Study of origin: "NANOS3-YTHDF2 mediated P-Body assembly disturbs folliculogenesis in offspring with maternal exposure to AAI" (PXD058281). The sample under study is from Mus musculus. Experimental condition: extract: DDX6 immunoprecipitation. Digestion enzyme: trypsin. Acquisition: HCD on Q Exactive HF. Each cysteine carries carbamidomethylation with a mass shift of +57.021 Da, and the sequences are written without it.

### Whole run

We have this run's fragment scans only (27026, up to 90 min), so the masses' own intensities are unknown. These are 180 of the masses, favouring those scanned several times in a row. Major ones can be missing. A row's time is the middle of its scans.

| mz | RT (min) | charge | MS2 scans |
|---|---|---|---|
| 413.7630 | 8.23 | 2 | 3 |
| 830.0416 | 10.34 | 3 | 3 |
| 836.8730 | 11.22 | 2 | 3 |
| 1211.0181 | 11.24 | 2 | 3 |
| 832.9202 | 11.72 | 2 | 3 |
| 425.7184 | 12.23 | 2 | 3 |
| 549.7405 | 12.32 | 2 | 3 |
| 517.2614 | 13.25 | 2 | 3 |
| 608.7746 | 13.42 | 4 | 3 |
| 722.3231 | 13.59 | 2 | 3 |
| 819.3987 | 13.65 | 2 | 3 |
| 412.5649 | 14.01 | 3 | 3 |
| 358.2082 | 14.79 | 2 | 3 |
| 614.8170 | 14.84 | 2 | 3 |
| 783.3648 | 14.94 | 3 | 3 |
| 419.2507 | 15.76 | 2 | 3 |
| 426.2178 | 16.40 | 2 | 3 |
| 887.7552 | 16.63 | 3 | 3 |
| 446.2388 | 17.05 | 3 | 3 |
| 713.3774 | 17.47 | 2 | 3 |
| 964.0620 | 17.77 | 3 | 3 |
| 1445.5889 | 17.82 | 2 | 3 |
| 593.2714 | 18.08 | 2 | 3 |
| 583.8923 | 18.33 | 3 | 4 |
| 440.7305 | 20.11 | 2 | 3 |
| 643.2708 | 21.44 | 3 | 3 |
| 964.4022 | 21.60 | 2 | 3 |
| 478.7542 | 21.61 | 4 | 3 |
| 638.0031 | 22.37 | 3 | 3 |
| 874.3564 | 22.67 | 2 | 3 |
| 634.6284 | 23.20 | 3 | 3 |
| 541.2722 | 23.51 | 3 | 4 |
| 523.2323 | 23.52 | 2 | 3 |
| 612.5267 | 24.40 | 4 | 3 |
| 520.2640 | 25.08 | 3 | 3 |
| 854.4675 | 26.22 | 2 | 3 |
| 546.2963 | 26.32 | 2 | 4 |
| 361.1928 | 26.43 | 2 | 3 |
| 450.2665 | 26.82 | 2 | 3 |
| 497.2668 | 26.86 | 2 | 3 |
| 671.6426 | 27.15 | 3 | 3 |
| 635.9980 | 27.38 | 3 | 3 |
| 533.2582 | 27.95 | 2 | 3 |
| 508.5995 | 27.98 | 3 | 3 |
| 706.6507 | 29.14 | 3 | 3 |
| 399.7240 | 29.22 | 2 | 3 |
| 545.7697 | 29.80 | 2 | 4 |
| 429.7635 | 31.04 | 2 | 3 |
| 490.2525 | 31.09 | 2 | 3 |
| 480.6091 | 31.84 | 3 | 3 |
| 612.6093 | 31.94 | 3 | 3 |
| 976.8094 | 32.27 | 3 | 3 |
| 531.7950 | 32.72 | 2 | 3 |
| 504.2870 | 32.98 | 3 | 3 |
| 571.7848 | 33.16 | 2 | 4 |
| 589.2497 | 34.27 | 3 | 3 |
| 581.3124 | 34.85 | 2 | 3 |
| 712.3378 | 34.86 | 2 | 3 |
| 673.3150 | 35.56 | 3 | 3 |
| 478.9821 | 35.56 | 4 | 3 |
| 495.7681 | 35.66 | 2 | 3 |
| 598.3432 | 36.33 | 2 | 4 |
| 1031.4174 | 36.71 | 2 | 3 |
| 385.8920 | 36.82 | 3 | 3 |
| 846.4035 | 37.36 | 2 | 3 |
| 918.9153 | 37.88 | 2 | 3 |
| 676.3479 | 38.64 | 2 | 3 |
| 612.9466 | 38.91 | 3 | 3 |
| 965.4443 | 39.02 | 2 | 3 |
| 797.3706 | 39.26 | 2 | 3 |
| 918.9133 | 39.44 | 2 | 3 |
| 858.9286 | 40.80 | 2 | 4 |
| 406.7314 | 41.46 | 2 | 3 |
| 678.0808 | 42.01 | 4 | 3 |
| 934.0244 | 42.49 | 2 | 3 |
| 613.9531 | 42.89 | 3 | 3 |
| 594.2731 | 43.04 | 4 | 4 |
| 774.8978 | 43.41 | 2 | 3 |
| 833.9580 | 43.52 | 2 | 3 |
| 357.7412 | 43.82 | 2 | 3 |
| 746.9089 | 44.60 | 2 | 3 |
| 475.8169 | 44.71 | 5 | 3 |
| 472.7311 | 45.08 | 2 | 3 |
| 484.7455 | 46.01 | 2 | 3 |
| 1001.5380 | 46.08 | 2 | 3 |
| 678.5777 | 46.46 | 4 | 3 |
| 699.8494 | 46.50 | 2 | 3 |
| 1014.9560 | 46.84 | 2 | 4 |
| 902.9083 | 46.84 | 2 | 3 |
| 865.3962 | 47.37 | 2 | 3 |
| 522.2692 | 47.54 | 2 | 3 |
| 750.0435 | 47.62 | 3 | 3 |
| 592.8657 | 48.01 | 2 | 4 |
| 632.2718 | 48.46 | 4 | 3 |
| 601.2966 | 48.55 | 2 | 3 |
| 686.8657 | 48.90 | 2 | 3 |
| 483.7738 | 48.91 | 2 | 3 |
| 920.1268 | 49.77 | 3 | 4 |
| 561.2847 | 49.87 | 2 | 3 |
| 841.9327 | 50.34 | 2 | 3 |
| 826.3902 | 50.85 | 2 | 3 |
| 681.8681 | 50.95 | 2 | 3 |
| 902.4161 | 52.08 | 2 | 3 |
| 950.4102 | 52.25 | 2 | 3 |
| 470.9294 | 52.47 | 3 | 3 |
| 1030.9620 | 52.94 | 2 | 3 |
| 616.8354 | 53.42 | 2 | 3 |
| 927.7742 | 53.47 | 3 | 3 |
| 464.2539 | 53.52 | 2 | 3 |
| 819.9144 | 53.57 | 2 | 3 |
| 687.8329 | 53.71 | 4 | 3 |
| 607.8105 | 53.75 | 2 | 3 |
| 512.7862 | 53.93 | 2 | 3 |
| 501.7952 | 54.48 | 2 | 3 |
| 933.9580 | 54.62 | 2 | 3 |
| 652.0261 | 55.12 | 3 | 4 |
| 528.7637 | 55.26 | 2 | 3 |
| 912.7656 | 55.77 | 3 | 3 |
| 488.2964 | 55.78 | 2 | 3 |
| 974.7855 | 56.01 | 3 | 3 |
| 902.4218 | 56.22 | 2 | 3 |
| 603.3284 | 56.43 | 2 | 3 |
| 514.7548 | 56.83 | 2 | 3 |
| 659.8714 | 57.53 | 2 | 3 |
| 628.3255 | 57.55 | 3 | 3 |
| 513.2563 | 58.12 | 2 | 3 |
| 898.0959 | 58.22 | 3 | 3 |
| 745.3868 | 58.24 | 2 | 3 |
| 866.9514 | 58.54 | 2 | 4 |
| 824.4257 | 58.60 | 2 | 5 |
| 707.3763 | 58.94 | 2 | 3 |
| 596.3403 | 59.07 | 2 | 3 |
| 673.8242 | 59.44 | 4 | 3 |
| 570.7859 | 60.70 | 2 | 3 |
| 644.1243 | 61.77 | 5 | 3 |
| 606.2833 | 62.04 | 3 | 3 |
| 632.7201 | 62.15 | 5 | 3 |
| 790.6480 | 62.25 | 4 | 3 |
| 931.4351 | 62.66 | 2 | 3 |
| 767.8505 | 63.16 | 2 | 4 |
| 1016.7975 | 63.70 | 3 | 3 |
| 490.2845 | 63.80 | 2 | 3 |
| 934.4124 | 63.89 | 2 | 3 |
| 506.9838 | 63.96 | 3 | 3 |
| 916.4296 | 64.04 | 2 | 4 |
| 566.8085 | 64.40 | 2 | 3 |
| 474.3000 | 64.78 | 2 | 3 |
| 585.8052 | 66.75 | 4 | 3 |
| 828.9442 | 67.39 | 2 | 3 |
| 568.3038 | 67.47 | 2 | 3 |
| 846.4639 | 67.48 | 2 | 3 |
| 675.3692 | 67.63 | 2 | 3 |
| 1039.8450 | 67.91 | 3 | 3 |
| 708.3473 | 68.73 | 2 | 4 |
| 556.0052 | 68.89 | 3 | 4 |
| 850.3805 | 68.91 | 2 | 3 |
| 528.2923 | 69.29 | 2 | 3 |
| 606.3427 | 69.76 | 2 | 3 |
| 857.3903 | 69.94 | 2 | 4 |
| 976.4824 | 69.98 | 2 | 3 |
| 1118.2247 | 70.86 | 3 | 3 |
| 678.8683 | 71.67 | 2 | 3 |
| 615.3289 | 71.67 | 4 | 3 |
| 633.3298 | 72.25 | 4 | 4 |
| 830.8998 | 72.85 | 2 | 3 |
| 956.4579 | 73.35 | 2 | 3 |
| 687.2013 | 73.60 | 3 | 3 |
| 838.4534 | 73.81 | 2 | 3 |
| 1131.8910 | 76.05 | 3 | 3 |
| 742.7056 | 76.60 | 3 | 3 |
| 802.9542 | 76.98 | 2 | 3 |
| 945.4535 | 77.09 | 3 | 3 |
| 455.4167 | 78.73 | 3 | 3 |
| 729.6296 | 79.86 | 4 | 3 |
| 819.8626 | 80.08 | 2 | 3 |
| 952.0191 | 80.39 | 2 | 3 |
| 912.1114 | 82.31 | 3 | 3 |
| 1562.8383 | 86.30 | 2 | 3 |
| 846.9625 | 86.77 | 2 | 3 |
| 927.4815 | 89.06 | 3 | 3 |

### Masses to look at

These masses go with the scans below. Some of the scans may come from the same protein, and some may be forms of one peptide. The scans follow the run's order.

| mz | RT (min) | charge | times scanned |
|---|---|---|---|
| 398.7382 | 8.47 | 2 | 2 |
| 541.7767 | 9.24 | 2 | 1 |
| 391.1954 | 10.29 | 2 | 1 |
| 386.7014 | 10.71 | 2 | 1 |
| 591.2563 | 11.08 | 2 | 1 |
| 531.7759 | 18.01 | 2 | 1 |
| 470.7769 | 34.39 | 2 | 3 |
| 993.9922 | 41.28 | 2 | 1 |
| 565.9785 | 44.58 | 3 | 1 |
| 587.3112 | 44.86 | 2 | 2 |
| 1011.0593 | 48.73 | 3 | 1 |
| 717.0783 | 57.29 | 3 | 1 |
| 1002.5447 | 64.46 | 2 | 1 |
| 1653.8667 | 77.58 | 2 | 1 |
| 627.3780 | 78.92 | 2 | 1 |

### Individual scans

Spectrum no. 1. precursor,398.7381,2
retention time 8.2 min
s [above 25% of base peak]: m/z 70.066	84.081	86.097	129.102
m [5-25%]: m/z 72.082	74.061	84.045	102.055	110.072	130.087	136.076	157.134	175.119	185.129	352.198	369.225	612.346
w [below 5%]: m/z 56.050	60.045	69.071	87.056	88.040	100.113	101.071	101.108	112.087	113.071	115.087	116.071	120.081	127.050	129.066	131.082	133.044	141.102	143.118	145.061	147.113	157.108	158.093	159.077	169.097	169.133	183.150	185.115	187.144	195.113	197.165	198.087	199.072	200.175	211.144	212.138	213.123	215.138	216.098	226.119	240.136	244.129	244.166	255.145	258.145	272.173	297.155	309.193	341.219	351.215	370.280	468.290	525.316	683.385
Matched peaks:
* 175.119 = y1
* 272.173 = y2
* 369.225 = y3
* 468.290 = y4
* 216.098 = b2
* 157.108 = y1-18
* 158.093 = y1-17
* 255.145 = y2-17
* 351.215 = y3-18
* 352.198 = y3-17
* 198.087 = b2-18
* 199.072 = b2-17
* 60.045 = a1
* 195.113 = int(PP)
* 341.219 = int(QIV)
* 70.066 = imm P
* 72.082 = imm V
* 84.045 = imm Q-17
* 86.097 = imm L/I
* 101.071 = imm Q
* 112.087 = imm R-17
Proposed peptides: {"SQIVPPR": 0.95}

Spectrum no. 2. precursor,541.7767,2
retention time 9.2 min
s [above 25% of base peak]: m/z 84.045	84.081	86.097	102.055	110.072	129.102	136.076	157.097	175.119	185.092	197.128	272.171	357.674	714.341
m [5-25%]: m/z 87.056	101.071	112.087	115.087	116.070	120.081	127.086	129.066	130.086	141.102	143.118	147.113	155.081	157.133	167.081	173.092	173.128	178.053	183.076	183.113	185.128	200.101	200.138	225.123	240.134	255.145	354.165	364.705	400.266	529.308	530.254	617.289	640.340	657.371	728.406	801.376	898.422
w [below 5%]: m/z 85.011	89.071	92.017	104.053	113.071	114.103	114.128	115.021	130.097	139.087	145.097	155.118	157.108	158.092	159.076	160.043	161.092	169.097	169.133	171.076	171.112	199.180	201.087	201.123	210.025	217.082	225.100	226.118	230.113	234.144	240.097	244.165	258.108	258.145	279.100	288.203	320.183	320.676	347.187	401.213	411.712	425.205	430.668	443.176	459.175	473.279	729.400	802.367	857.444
Matched peaks:
* 175.119 = y1
* 272.171 = y2
* 401.213 = y3
* 530.254 = y4
* 617.289 = y5
* 714.341 = y6
* 357.674 = y6^2+
* 801.376 = y7
* 898.422 = y8
* 185.128 = b2
* 157.108 = y1-18
* 158.092 = y1-17
* 255.145 = y2-17
* 157.133 = a2
* 443.176 = int(PSEE)
* 84.045 = imm E-18
* 86.097 = imm L/I
* 102.055 = imm E
* 112.087 = imm R-17
Proposed peptides: {"LAPSPSEEPR": 0.99}

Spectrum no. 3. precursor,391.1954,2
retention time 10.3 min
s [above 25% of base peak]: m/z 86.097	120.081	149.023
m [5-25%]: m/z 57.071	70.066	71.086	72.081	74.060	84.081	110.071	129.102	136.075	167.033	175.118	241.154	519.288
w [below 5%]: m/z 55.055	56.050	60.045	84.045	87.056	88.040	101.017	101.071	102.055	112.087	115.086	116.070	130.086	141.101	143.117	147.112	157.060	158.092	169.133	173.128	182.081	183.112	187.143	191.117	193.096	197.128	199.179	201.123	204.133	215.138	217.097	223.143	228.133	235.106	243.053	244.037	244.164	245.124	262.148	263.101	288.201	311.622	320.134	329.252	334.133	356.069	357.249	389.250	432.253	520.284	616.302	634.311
Matched peaks:
* 175.118 = y1
* 262.148 = y2
* 432.253 = y4
* 519.288 = y5
* 634.311 = y6
* 263.101 = b2
* 158.092 = y1-17
* 245.124 = y2-17
* 616.302 = y6-18
* 235.106 = a2
* 60.045 = imm S
* 86.097 = imm L/I
* 88.040 = imm D
* 112.087 = imm R-17
* 120.081 = imm F
Proposed peptides: {"FDSGLSR": 0.95}

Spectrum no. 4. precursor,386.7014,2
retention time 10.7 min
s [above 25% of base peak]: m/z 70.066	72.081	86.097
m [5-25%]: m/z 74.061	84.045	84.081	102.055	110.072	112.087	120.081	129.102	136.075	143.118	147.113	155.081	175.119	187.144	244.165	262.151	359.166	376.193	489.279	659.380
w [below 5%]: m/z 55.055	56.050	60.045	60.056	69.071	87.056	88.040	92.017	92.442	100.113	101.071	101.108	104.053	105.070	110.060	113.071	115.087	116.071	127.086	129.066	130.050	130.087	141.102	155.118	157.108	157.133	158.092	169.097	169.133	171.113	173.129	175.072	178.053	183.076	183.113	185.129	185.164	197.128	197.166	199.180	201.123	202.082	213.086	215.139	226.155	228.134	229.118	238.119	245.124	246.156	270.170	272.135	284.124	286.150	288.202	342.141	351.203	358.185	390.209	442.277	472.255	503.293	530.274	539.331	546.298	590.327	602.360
Matched peaks:
* 175.119 = y1
* 262.151 = y2
* 376.193 = y3
* 489.279 = y4
* 213.086 = b2
* 284.124 = b3
* 157.108 = y1-18
* 158.092 = y1-17
* 245.124 = y2-17
* 358.185 = y3-18
* 359.166 = y3-17
* 472.255 = y4-17
* 88.040 = a1
* 60.045 = imm S
* 70.066 = imm P
* 86.097 = imm L/I
* 87.056 = imm N
* 112.087 = imm R-17
Proposed peptides: {"DPAINSR": 0.95}

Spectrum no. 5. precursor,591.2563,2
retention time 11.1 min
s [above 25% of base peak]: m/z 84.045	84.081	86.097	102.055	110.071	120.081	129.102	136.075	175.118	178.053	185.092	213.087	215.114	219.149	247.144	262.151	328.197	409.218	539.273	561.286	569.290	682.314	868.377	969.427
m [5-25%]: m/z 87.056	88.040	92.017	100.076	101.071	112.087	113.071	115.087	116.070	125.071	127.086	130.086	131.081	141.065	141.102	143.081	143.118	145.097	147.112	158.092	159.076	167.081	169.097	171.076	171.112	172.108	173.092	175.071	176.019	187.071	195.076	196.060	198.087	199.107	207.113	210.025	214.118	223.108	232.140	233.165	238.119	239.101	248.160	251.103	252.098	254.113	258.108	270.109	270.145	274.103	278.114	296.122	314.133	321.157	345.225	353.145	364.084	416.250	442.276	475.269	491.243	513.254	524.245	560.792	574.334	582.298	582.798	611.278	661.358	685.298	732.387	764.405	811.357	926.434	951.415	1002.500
Matched peaks:
* 175.118 = y1
* 409.218 = y3
* 524.245 = y4
* 611.278 = y5
* 682.314 = y6
* 811.357 = y7
* 868.377 = y8
* 969.427 = y9
* 213.087 = b2
* 314.133 = b3
* 158.092 = y1-17
* 321.157 = y2-17
* 951.415 = y9-18
* 195.076 = b2-18
* 296.122 = b3-18
* 353.145 = b4-18
* 88.040 = a1
* 185.092 = a2
* 258.108 = int(GEA)
* 274.103 = int(ASD)
* 84.045 = imm E-18
* 102.055 = imm E
* 112.087 = imm R-17
* 136.075 = imm Y
Proposed peptides: {"DPTGEASDAYR": 0.99}

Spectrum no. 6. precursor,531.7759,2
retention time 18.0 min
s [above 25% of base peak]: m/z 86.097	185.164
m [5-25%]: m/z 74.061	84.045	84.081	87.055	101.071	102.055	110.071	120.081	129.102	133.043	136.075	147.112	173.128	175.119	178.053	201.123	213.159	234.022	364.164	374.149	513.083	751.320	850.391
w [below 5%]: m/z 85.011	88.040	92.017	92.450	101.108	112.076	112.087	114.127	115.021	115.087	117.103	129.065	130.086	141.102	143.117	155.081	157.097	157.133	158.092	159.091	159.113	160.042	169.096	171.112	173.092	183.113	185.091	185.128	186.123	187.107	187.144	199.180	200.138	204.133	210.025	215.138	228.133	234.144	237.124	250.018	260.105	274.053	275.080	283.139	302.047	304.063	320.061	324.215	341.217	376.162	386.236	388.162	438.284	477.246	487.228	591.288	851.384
Matched peaks:
* 147.112 = y1
* 204.133 = y2
* 364.164 = y3
* 477.246 = y4
* 591.288 = y5
* 751.320 = y6
* 376.162 = y6^2+
* 850.391 = y7
* 213.159 = b2
* 129.102 = y1-18
* 130.086 = y1-17
* 186.123 = y2-18
* 187.107 = y2-17
* 185.164 = a2
* 200.138 = int(NL-28)
* 228.133 = int(NL)
* 260.105 = int(VC)
* 275.080 = int(CN)
* 374.149 = int(VCN)
* 388.162 = int(CNL)
* 487.228 = int(IVCN)
* 84.081 = imm K-17
* 86.097 = imm L/I
* 87.055 = imm N
* 101.108 = imm K
* 133.043 = imm C(cam)
Proposed peptides: {"VIVCNLCGK": 0.99}

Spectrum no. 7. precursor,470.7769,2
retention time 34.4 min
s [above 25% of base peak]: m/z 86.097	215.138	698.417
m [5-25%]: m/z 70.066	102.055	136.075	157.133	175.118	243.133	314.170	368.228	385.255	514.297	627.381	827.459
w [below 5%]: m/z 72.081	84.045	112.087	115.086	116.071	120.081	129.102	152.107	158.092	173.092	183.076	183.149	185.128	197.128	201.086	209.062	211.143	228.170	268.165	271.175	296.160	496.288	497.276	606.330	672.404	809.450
Matched peaks:
* 175.118 = y1
* 385.255 = y3
* 514.297 = y4
* 627.381 = y5
* 698.417 = y6
* 827.459 = y7
* 243.133 = b2
* 314.170 = b3
* 158.092 = y1-17
* 271.175 = y2-17
* 368.228 = y3-17
* 496.288 = y4-18
* 809.450 = y7-18
* 296.160 = b3-18
* 215.138 = a2
* 157.133 = int(AL-28)
* 173.092 = int(EA-28)
* 183.076 = int(EA-18)
* 183.149 = int(PL-28)
* 185.128 = int(AL)
* 201.086 = int(EA)
* 211.143 = int(PL)
* 70.066 = imm P
* 84.045 = imm E-18
* 86.097 = imm L/I
* 102.055 = imm E
* 112.087 = imm R-17
Proposed peptides: {"LEALEPLR": 0.55, "LELAEPLR": 0.20}

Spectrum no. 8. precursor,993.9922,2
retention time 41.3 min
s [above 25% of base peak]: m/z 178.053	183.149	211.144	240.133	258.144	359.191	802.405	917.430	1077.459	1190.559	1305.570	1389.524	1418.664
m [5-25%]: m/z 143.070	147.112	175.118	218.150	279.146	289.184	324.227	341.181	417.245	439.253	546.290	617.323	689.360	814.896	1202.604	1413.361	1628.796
Matched peaks:
* 147.112 = y1
* 218.150 = y2
* 289.184 = y3
* 417.245 = y4
* 546.290 = y5
* 617.323 = y6
* 802.405 = y8
* 917.430 = y9
* 1077.459 = y10
* 1305.570 = y12
* 1418.664 = y13
* 1628.796 = y15
* 814.896 = y15^2+
* 258.144 = b2
* 359.191 = b3
* 240.133 = b2-18
* 341.181 = b3-18
* 183.149 = int(PL-28)
* 211.144 = int(PL)
* 324.227 = int(PLI)
* 439.253 = int(PLID)
Proposed peptides: {"EKTPLIDLCDGQAEQAAK": 0.99}

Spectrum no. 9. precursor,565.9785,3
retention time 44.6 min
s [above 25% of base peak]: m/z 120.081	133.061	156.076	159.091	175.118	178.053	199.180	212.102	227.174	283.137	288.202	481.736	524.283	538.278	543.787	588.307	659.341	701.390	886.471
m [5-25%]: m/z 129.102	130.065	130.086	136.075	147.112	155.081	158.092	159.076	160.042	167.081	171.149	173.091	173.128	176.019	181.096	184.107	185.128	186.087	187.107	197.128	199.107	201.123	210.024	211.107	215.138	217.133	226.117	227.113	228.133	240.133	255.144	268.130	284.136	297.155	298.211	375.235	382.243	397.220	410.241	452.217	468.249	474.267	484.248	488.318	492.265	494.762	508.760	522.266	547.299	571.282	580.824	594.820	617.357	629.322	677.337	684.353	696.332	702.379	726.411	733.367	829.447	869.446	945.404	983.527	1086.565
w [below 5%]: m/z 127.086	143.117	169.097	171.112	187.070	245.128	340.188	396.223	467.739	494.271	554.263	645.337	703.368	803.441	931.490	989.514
Matched peaks:
* 156.076 = y1
* 227.113 = y2
* 284.136 = y3
* 397.220 = y4
* 468.249 = y5
* 989.514 = y10
* 1086.565 = y11
* 543.787 = y11^2+
* 227.174 = b2
* 298.211 = b3
* 726.411 = b15-18^2+
* 199.180 = a2
* 410.241 = int(PALGA)
* 522.266 = int(PTSVH)
Proposed peptides: {"LIATPNPTSVHPALGAH": 0.99}

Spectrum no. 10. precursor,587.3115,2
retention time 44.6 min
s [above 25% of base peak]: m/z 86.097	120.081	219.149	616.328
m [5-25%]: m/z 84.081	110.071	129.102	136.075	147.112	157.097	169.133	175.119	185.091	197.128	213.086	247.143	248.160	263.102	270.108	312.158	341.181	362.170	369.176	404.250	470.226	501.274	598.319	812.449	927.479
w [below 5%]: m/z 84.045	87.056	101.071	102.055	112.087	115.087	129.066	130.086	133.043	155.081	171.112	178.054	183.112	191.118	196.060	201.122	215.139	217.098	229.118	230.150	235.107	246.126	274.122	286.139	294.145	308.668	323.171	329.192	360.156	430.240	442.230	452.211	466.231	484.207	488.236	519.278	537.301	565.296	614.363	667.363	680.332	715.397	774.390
Matched peaks:
* 147.112 = y1
* 248.160 = y2
* 404.250 = y4
* 519.278 = y5
* 616.328 = y6
* 308.668 = y6^2+
* 715.397 = y7
* 812.449 = y8
* 927.479 = y9
* 247.143 = b2
* 362.170 = b3
* 129.102 = y1-18
* 130.086 = y1-17
* 230.150 = y2-18
* 598.319 = y6-18
* 219.149 = a2
* 169.133 = int(PV-28)
* 183.112 = int(VT-18)
* 185.091 = int(DP-28)
* 197.128 = int(PV)
* 201.122 = int(VT)
* 213.086 = int(DP)
* 235.107 = int(FD-28)
* 263.102 = int(FD)
* 270.108 = int(PDG)
* 360.156 = int(FDP)
* 369.176 = int(VPDG)
* 466.231 = int(PVPDG)
* 470.226 = int(PDGVT)
* 565.296 = int(PVPDGV)
* 84.081 = imm K-17
* 120.081 = imm F
Proposed peptides: {"VFDPVPDGVTK": 0.99}
Apparently also in the isolation window: GVEICIATPGR (2+), giving b2 157.097, y1 175.119, b3 286.139, y3 329.192, y4 430.240, y5 501.274, y6 614.363, y7 774.390

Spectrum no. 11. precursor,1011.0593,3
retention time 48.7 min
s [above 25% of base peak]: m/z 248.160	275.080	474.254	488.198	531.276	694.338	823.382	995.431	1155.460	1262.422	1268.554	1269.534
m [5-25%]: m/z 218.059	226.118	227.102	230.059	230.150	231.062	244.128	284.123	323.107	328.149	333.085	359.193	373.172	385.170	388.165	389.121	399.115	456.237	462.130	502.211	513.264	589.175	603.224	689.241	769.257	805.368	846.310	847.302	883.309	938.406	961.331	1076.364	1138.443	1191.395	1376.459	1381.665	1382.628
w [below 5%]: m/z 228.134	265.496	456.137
Matched peaks:
* 248.160 = y2
* 474.254 = y4
* 531.276 = y5
* 694.338 = y6
* 823.382 = y7
* 938.406 = y8
* 995.431 = y9
* 1155.460 = y10
* 1268.554 = y11
* 244.128 = b2
* 373.172 = b3
* 488.198 = b4
* 603.224 = b5
* 846.310 = b8
* 961.331 = b9
* 1076.364 = b10
* 1191.395 = b11
* 1262.422 = b12
* 1376.459 = b13
* 230.150 = y2-18
* 359.193 = y3-18
* 513.264 = y5-18
* 805.368 = y7-18
* 1138.443 = y10-17
* 226.118 = b2-18
* 227.102 = b2-17
* 218.059 = int(CG)
* 228.134 = int(NL)
* 231.062 = int(DD)
* 275.080 = int(NC)
* 284.123 = int(GPE)
* 328.149 = int(PET)
* 333.085 = int(CGD)
* 385.170 = int(GPET)
* 388.165 = int(CNL)
* 389.121 = int(NCN)
* 462.130 = int(CGDE)
Proposed peptides: {"DKEDDGGEDDDANCNLICGDEYGPETK": 0.99}

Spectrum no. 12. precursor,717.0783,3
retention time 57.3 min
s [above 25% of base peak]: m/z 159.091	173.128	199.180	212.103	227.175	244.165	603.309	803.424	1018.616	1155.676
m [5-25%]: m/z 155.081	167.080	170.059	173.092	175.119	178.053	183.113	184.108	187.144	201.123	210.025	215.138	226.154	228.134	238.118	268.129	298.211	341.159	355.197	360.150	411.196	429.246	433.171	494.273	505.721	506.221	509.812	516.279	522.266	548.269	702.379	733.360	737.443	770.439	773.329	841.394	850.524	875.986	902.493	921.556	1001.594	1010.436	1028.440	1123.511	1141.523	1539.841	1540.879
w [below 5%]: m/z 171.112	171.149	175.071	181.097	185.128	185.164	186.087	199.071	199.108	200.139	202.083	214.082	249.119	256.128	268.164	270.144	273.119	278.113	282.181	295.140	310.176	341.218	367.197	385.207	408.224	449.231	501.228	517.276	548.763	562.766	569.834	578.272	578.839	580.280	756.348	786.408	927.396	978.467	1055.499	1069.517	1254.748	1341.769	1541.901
Compared with scan 9, this peptide measures about 453.30 Da heavier. Shared peaks include scan 9's b2 and b3. Shifted by that mass, divided by the ion's charge: scan 9's y3 to 737.443 (y7 here), y4 to 850.524 (y8 here), y5 to 921.556 (y9 here), y11^2+ to 770.439 (y15^2+ here).
Matched peaks:
* 175.119 = y1
* 737.443 = y7
* 850.524 = y8
* 921.556 = y9
* 1018.616 = y10
* 509.812 = y10^2+
* 1155.676 = y11
* 1254.748 = y12
* 1341.769 = y13
* 770.439 = y15^2+
* 875.986 = y17^2+
* 227.175 = b2
* 298.211 = b3
* 1001.594 = y10-17
* 569.834 = y11-17^2+
* 199.180 = a2
* 270.144 = int(ATP)
* 282.181 = int(PAL)
* 385.207 = int(PTSV)
* 522.266 = int(PTSVH)
Proposed peptides: {"LIATPNPTSVHPALGAHLIAR": 0.99}

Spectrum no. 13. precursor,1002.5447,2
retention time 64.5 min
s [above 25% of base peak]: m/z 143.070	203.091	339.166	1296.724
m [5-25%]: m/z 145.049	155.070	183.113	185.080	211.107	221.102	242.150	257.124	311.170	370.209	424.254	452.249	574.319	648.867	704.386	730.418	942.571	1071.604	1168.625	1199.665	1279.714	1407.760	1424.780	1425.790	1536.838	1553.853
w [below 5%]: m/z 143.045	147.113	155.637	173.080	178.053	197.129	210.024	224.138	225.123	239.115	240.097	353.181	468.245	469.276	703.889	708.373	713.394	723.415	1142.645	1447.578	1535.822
Matched peaks:
* 147.113 = y1
* 574.319 = y6
* 730.418 = y7
* 942.571 = y9
* 1071.604 = y10
* 1142.645 = y11
* 1199.665 = y12
* 1296.724 = y13
* 648.867 = y13^2+
* 1424.780 = y14
* 211.107 = b2
* 339.166 = b3
* 452.249 = b4
* 708.373 = b6
* 713.394 = y7-17
* 1407.760 = y14-17
* 703.889 = y14-18^2+
* 704.386 = y14-17^2+
* 1535.822 = y15-17
* 183.113 = a2
* 311.170 = a3
* 424.254 = a4
* 242.150 = int(QL)
* 257.124 = int(QQ)
* 370.209 = int(QLQ)
* 468.245 = int(PGAEL)
* 469.276 = int(VQLQ)
* 1425.790 = y14 isotope
* 1536.838 = y15-17 isotope
Proposed peptides: {"(pyro)-QVQLQQPGAELVRPGSSVK": 0.99}

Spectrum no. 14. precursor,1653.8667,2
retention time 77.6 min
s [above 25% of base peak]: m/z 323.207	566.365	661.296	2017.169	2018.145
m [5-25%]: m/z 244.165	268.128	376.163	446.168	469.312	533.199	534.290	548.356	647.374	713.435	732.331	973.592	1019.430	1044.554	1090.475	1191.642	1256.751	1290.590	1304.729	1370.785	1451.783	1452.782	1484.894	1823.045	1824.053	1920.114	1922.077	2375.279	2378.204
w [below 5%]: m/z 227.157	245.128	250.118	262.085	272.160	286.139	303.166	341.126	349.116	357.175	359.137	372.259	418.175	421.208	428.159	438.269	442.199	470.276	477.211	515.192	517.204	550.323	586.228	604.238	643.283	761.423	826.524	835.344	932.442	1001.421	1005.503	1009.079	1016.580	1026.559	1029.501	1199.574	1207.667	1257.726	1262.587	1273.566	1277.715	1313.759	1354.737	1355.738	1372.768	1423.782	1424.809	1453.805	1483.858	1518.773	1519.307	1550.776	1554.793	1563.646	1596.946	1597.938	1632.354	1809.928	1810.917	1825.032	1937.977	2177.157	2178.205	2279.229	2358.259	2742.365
Matched peaks:
* 244.165 = y2
* 372.259 = y3
* 469.312 = y4
* 566.365 = y5
* 713.435 = y6
* 826.524 = y7
* 973.592 = y8
* 1256.751 = y11
* 1313.759 = y12
* 1370.785 = y13
* 1483.858 = y14
* 1596.946 = y15
* 1823.045 = y17
* 1920.114 = y18
* 2017.169 = y19
* 1009.079 = y19^2+
* 2177.157 = y20
* 2375.279 = y22
* 272.160 = b3
* 932.442 = b9
* 1029.501 = b10
* 1290.590 = b12
* 2358.259 = y22-17
* 1273.566 = b12-17
* 1262.587 = a12
* 268.128 = int(PST-18)
* 286.139 = int(PST)
* 323.207 = int(PPK)
* 341.126 = int(PTC-18)
* 349.116 = int(STC)
* 357.175 = int(APST)
* 359.137 = int(PTC)
* 376.163 = int(CSK)
* 421.208 = int(PPPE)
* 446.168 = int(PSTC)
* 470.276 = int(FPPK)
* 477.211 = int(TCSK)
* 533.199 = int(PSTCS)
* 534.290 = int(PPPEL)
* 550.323 = int(PPELL)
* 647.374 = int(PPPELL)
* 661.296 = int(PSTCSK)
* 1597.938 = y15 isotope
* 1824.053 = y17 isotope
Proposed peptides: {"TVAPSTCSKPTCPPPELLGGPSVFIFPPKPK": 0.99}

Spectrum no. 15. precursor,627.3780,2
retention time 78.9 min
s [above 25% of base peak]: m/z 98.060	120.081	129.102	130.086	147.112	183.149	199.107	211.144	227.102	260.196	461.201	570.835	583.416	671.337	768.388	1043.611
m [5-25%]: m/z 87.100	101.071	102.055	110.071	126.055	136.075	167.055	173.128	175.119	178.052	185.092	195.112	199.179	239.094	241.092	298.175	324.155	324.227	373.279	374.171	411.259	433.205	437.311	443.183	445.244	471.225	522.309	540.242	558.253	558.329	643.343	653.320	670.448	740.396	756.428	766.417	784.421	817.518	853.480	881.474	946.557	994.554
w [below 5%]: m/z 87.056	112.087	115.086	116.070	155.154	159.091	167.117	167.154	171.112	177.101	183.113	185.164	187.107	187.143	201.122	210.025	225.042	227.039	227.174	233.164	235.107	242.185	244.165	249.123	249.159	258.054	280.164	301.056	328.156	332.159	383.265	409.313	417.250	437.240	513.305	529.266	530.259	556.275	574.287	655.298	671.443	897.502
Matched peaks:
* 147.112 = y1
* 260.196 = y2
* 373.279 = y3
* 583.416 = y5
* 670.448 = y6
* 817.518 = y7
* 946.557 = y8
* 1043.611 = y9
* 522.309 = y9^2+
* 570.835 = y10^2+
* 211.144 = b2
* 437.240 = b4
* 671.337 = b6
* 768.388 = b7
* 881.474 = b8
* 994.554 = b9
* 129.102 = y1-18
* 130.086 = y1-17
* 242.185 = y2-18
* 513.305 = y9-18^2+
* 183.149 = a2
* 643.343 = a6
* 740.396 = a7
* 853.480 = a8
* 167.117 = int(PP-28)
* 185.092 = int(SP)
* 195.112 = int(PP)
* 199.107 = int(PE-28)
* 199.179 = int(LI-28)
* 227.102 = int(PE)
* 227.174 = int(LI)
* 235.107 = int(FS)
* 280.164 = int(SPL-18)
* 298.175 = int(SPL)
* 324.155 = int(PPE)
* 324.227 = int(PLI)
* 332.159 = int(FSP)
* 374.171 = int(PEF)
* 411.259 = int(SPLI)
* 437.311 = int(PLII)
* 445.244 = int(FSPL)
* 461.201 = int(PEFS)
* 471.225 = int(PPEF)
* 558.253 = int(PPEFS)
* 102.055 = imm E
* 120.081 = imm F
Proposed peptides: {"LPPEFSPLIIK": 0.99}

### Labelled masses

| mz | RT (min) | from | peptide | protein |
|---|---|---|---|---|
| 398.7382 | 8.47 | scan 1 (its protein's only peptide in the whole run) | SQIVPPR | Exd1 (rests on one peptide) |
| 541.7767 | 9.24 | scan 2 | LAPSPSEEPR | Lmo7 |
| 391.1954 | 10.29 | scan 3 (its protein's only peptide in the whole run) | FDSGLSR | Znf22 (rests on one peptide) |
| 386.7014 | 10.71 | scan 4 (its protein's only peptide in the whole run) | DPAINSR | CEFIP (rests on one peptide) |
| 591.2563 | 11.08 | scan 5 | DPTGEASDAYR | Zcchc3 |
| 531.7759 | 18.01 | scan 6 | VIVCNLCGK | Zcchc3 |
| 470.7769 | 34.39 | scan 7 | LEALEPLR (uncertain) | - |
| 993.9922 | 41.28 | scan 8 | EKTPLIDLCDGQAEQAAK | FAM120A |
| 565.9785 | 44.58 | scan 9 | LIATPNPTSVHPALGAH | Rbpms2 |
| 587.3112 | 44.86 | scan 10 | VFDPVPDGVTK | Dhx9 |
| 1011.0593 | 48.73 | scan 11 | DKEDDGGEDDDANCNLICGDEYGPETK | Dhx9 |
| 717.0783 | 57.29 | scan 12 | LIATPNPTSVHPALGAHLIAR | Rbpms2 |
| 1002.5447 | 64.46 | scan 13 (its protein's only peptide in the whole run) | (pyro)-QVQLQQPGAELVRPGSSVK | VH186.2-D-J-C mu (rests on one peptide) |
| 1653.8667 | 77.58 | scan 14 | TVAPSTCSKPTCPPPELLGGPSVFIFPPKPK | - |
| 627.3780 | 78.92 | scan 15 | LPPEFSPLIIK | FAM120A |

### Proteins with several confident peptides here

- Scans 5 and 6: 2 peptides of Zinc finger CCHC domain-containing protein 3 (Zcchc3, Q8BPK2). These scans cover residues 99-109 and 366-374 of its 400 residues.
- Scans 8 and 15: 2 peptides of Constitutive coactivator of PPAR-gamma-like protein 1 (FAM120A, Q6A0A9). These scans cover residues 631-641 and 815-832 of its 1112 residues.
- Scans 9 and 12: 2 peptides of RNA-binding protein with multiple splicing 2 (Rbpms2, Q8VC52). These scans cover residues 111-131 of its 206 residues.
- Scans 10 and 11: 2 peptides of ATP-dependent RNA helicase A (Dhx9, O70133). These scans cover residues 597-623 and 700-710 of its 1380 residues.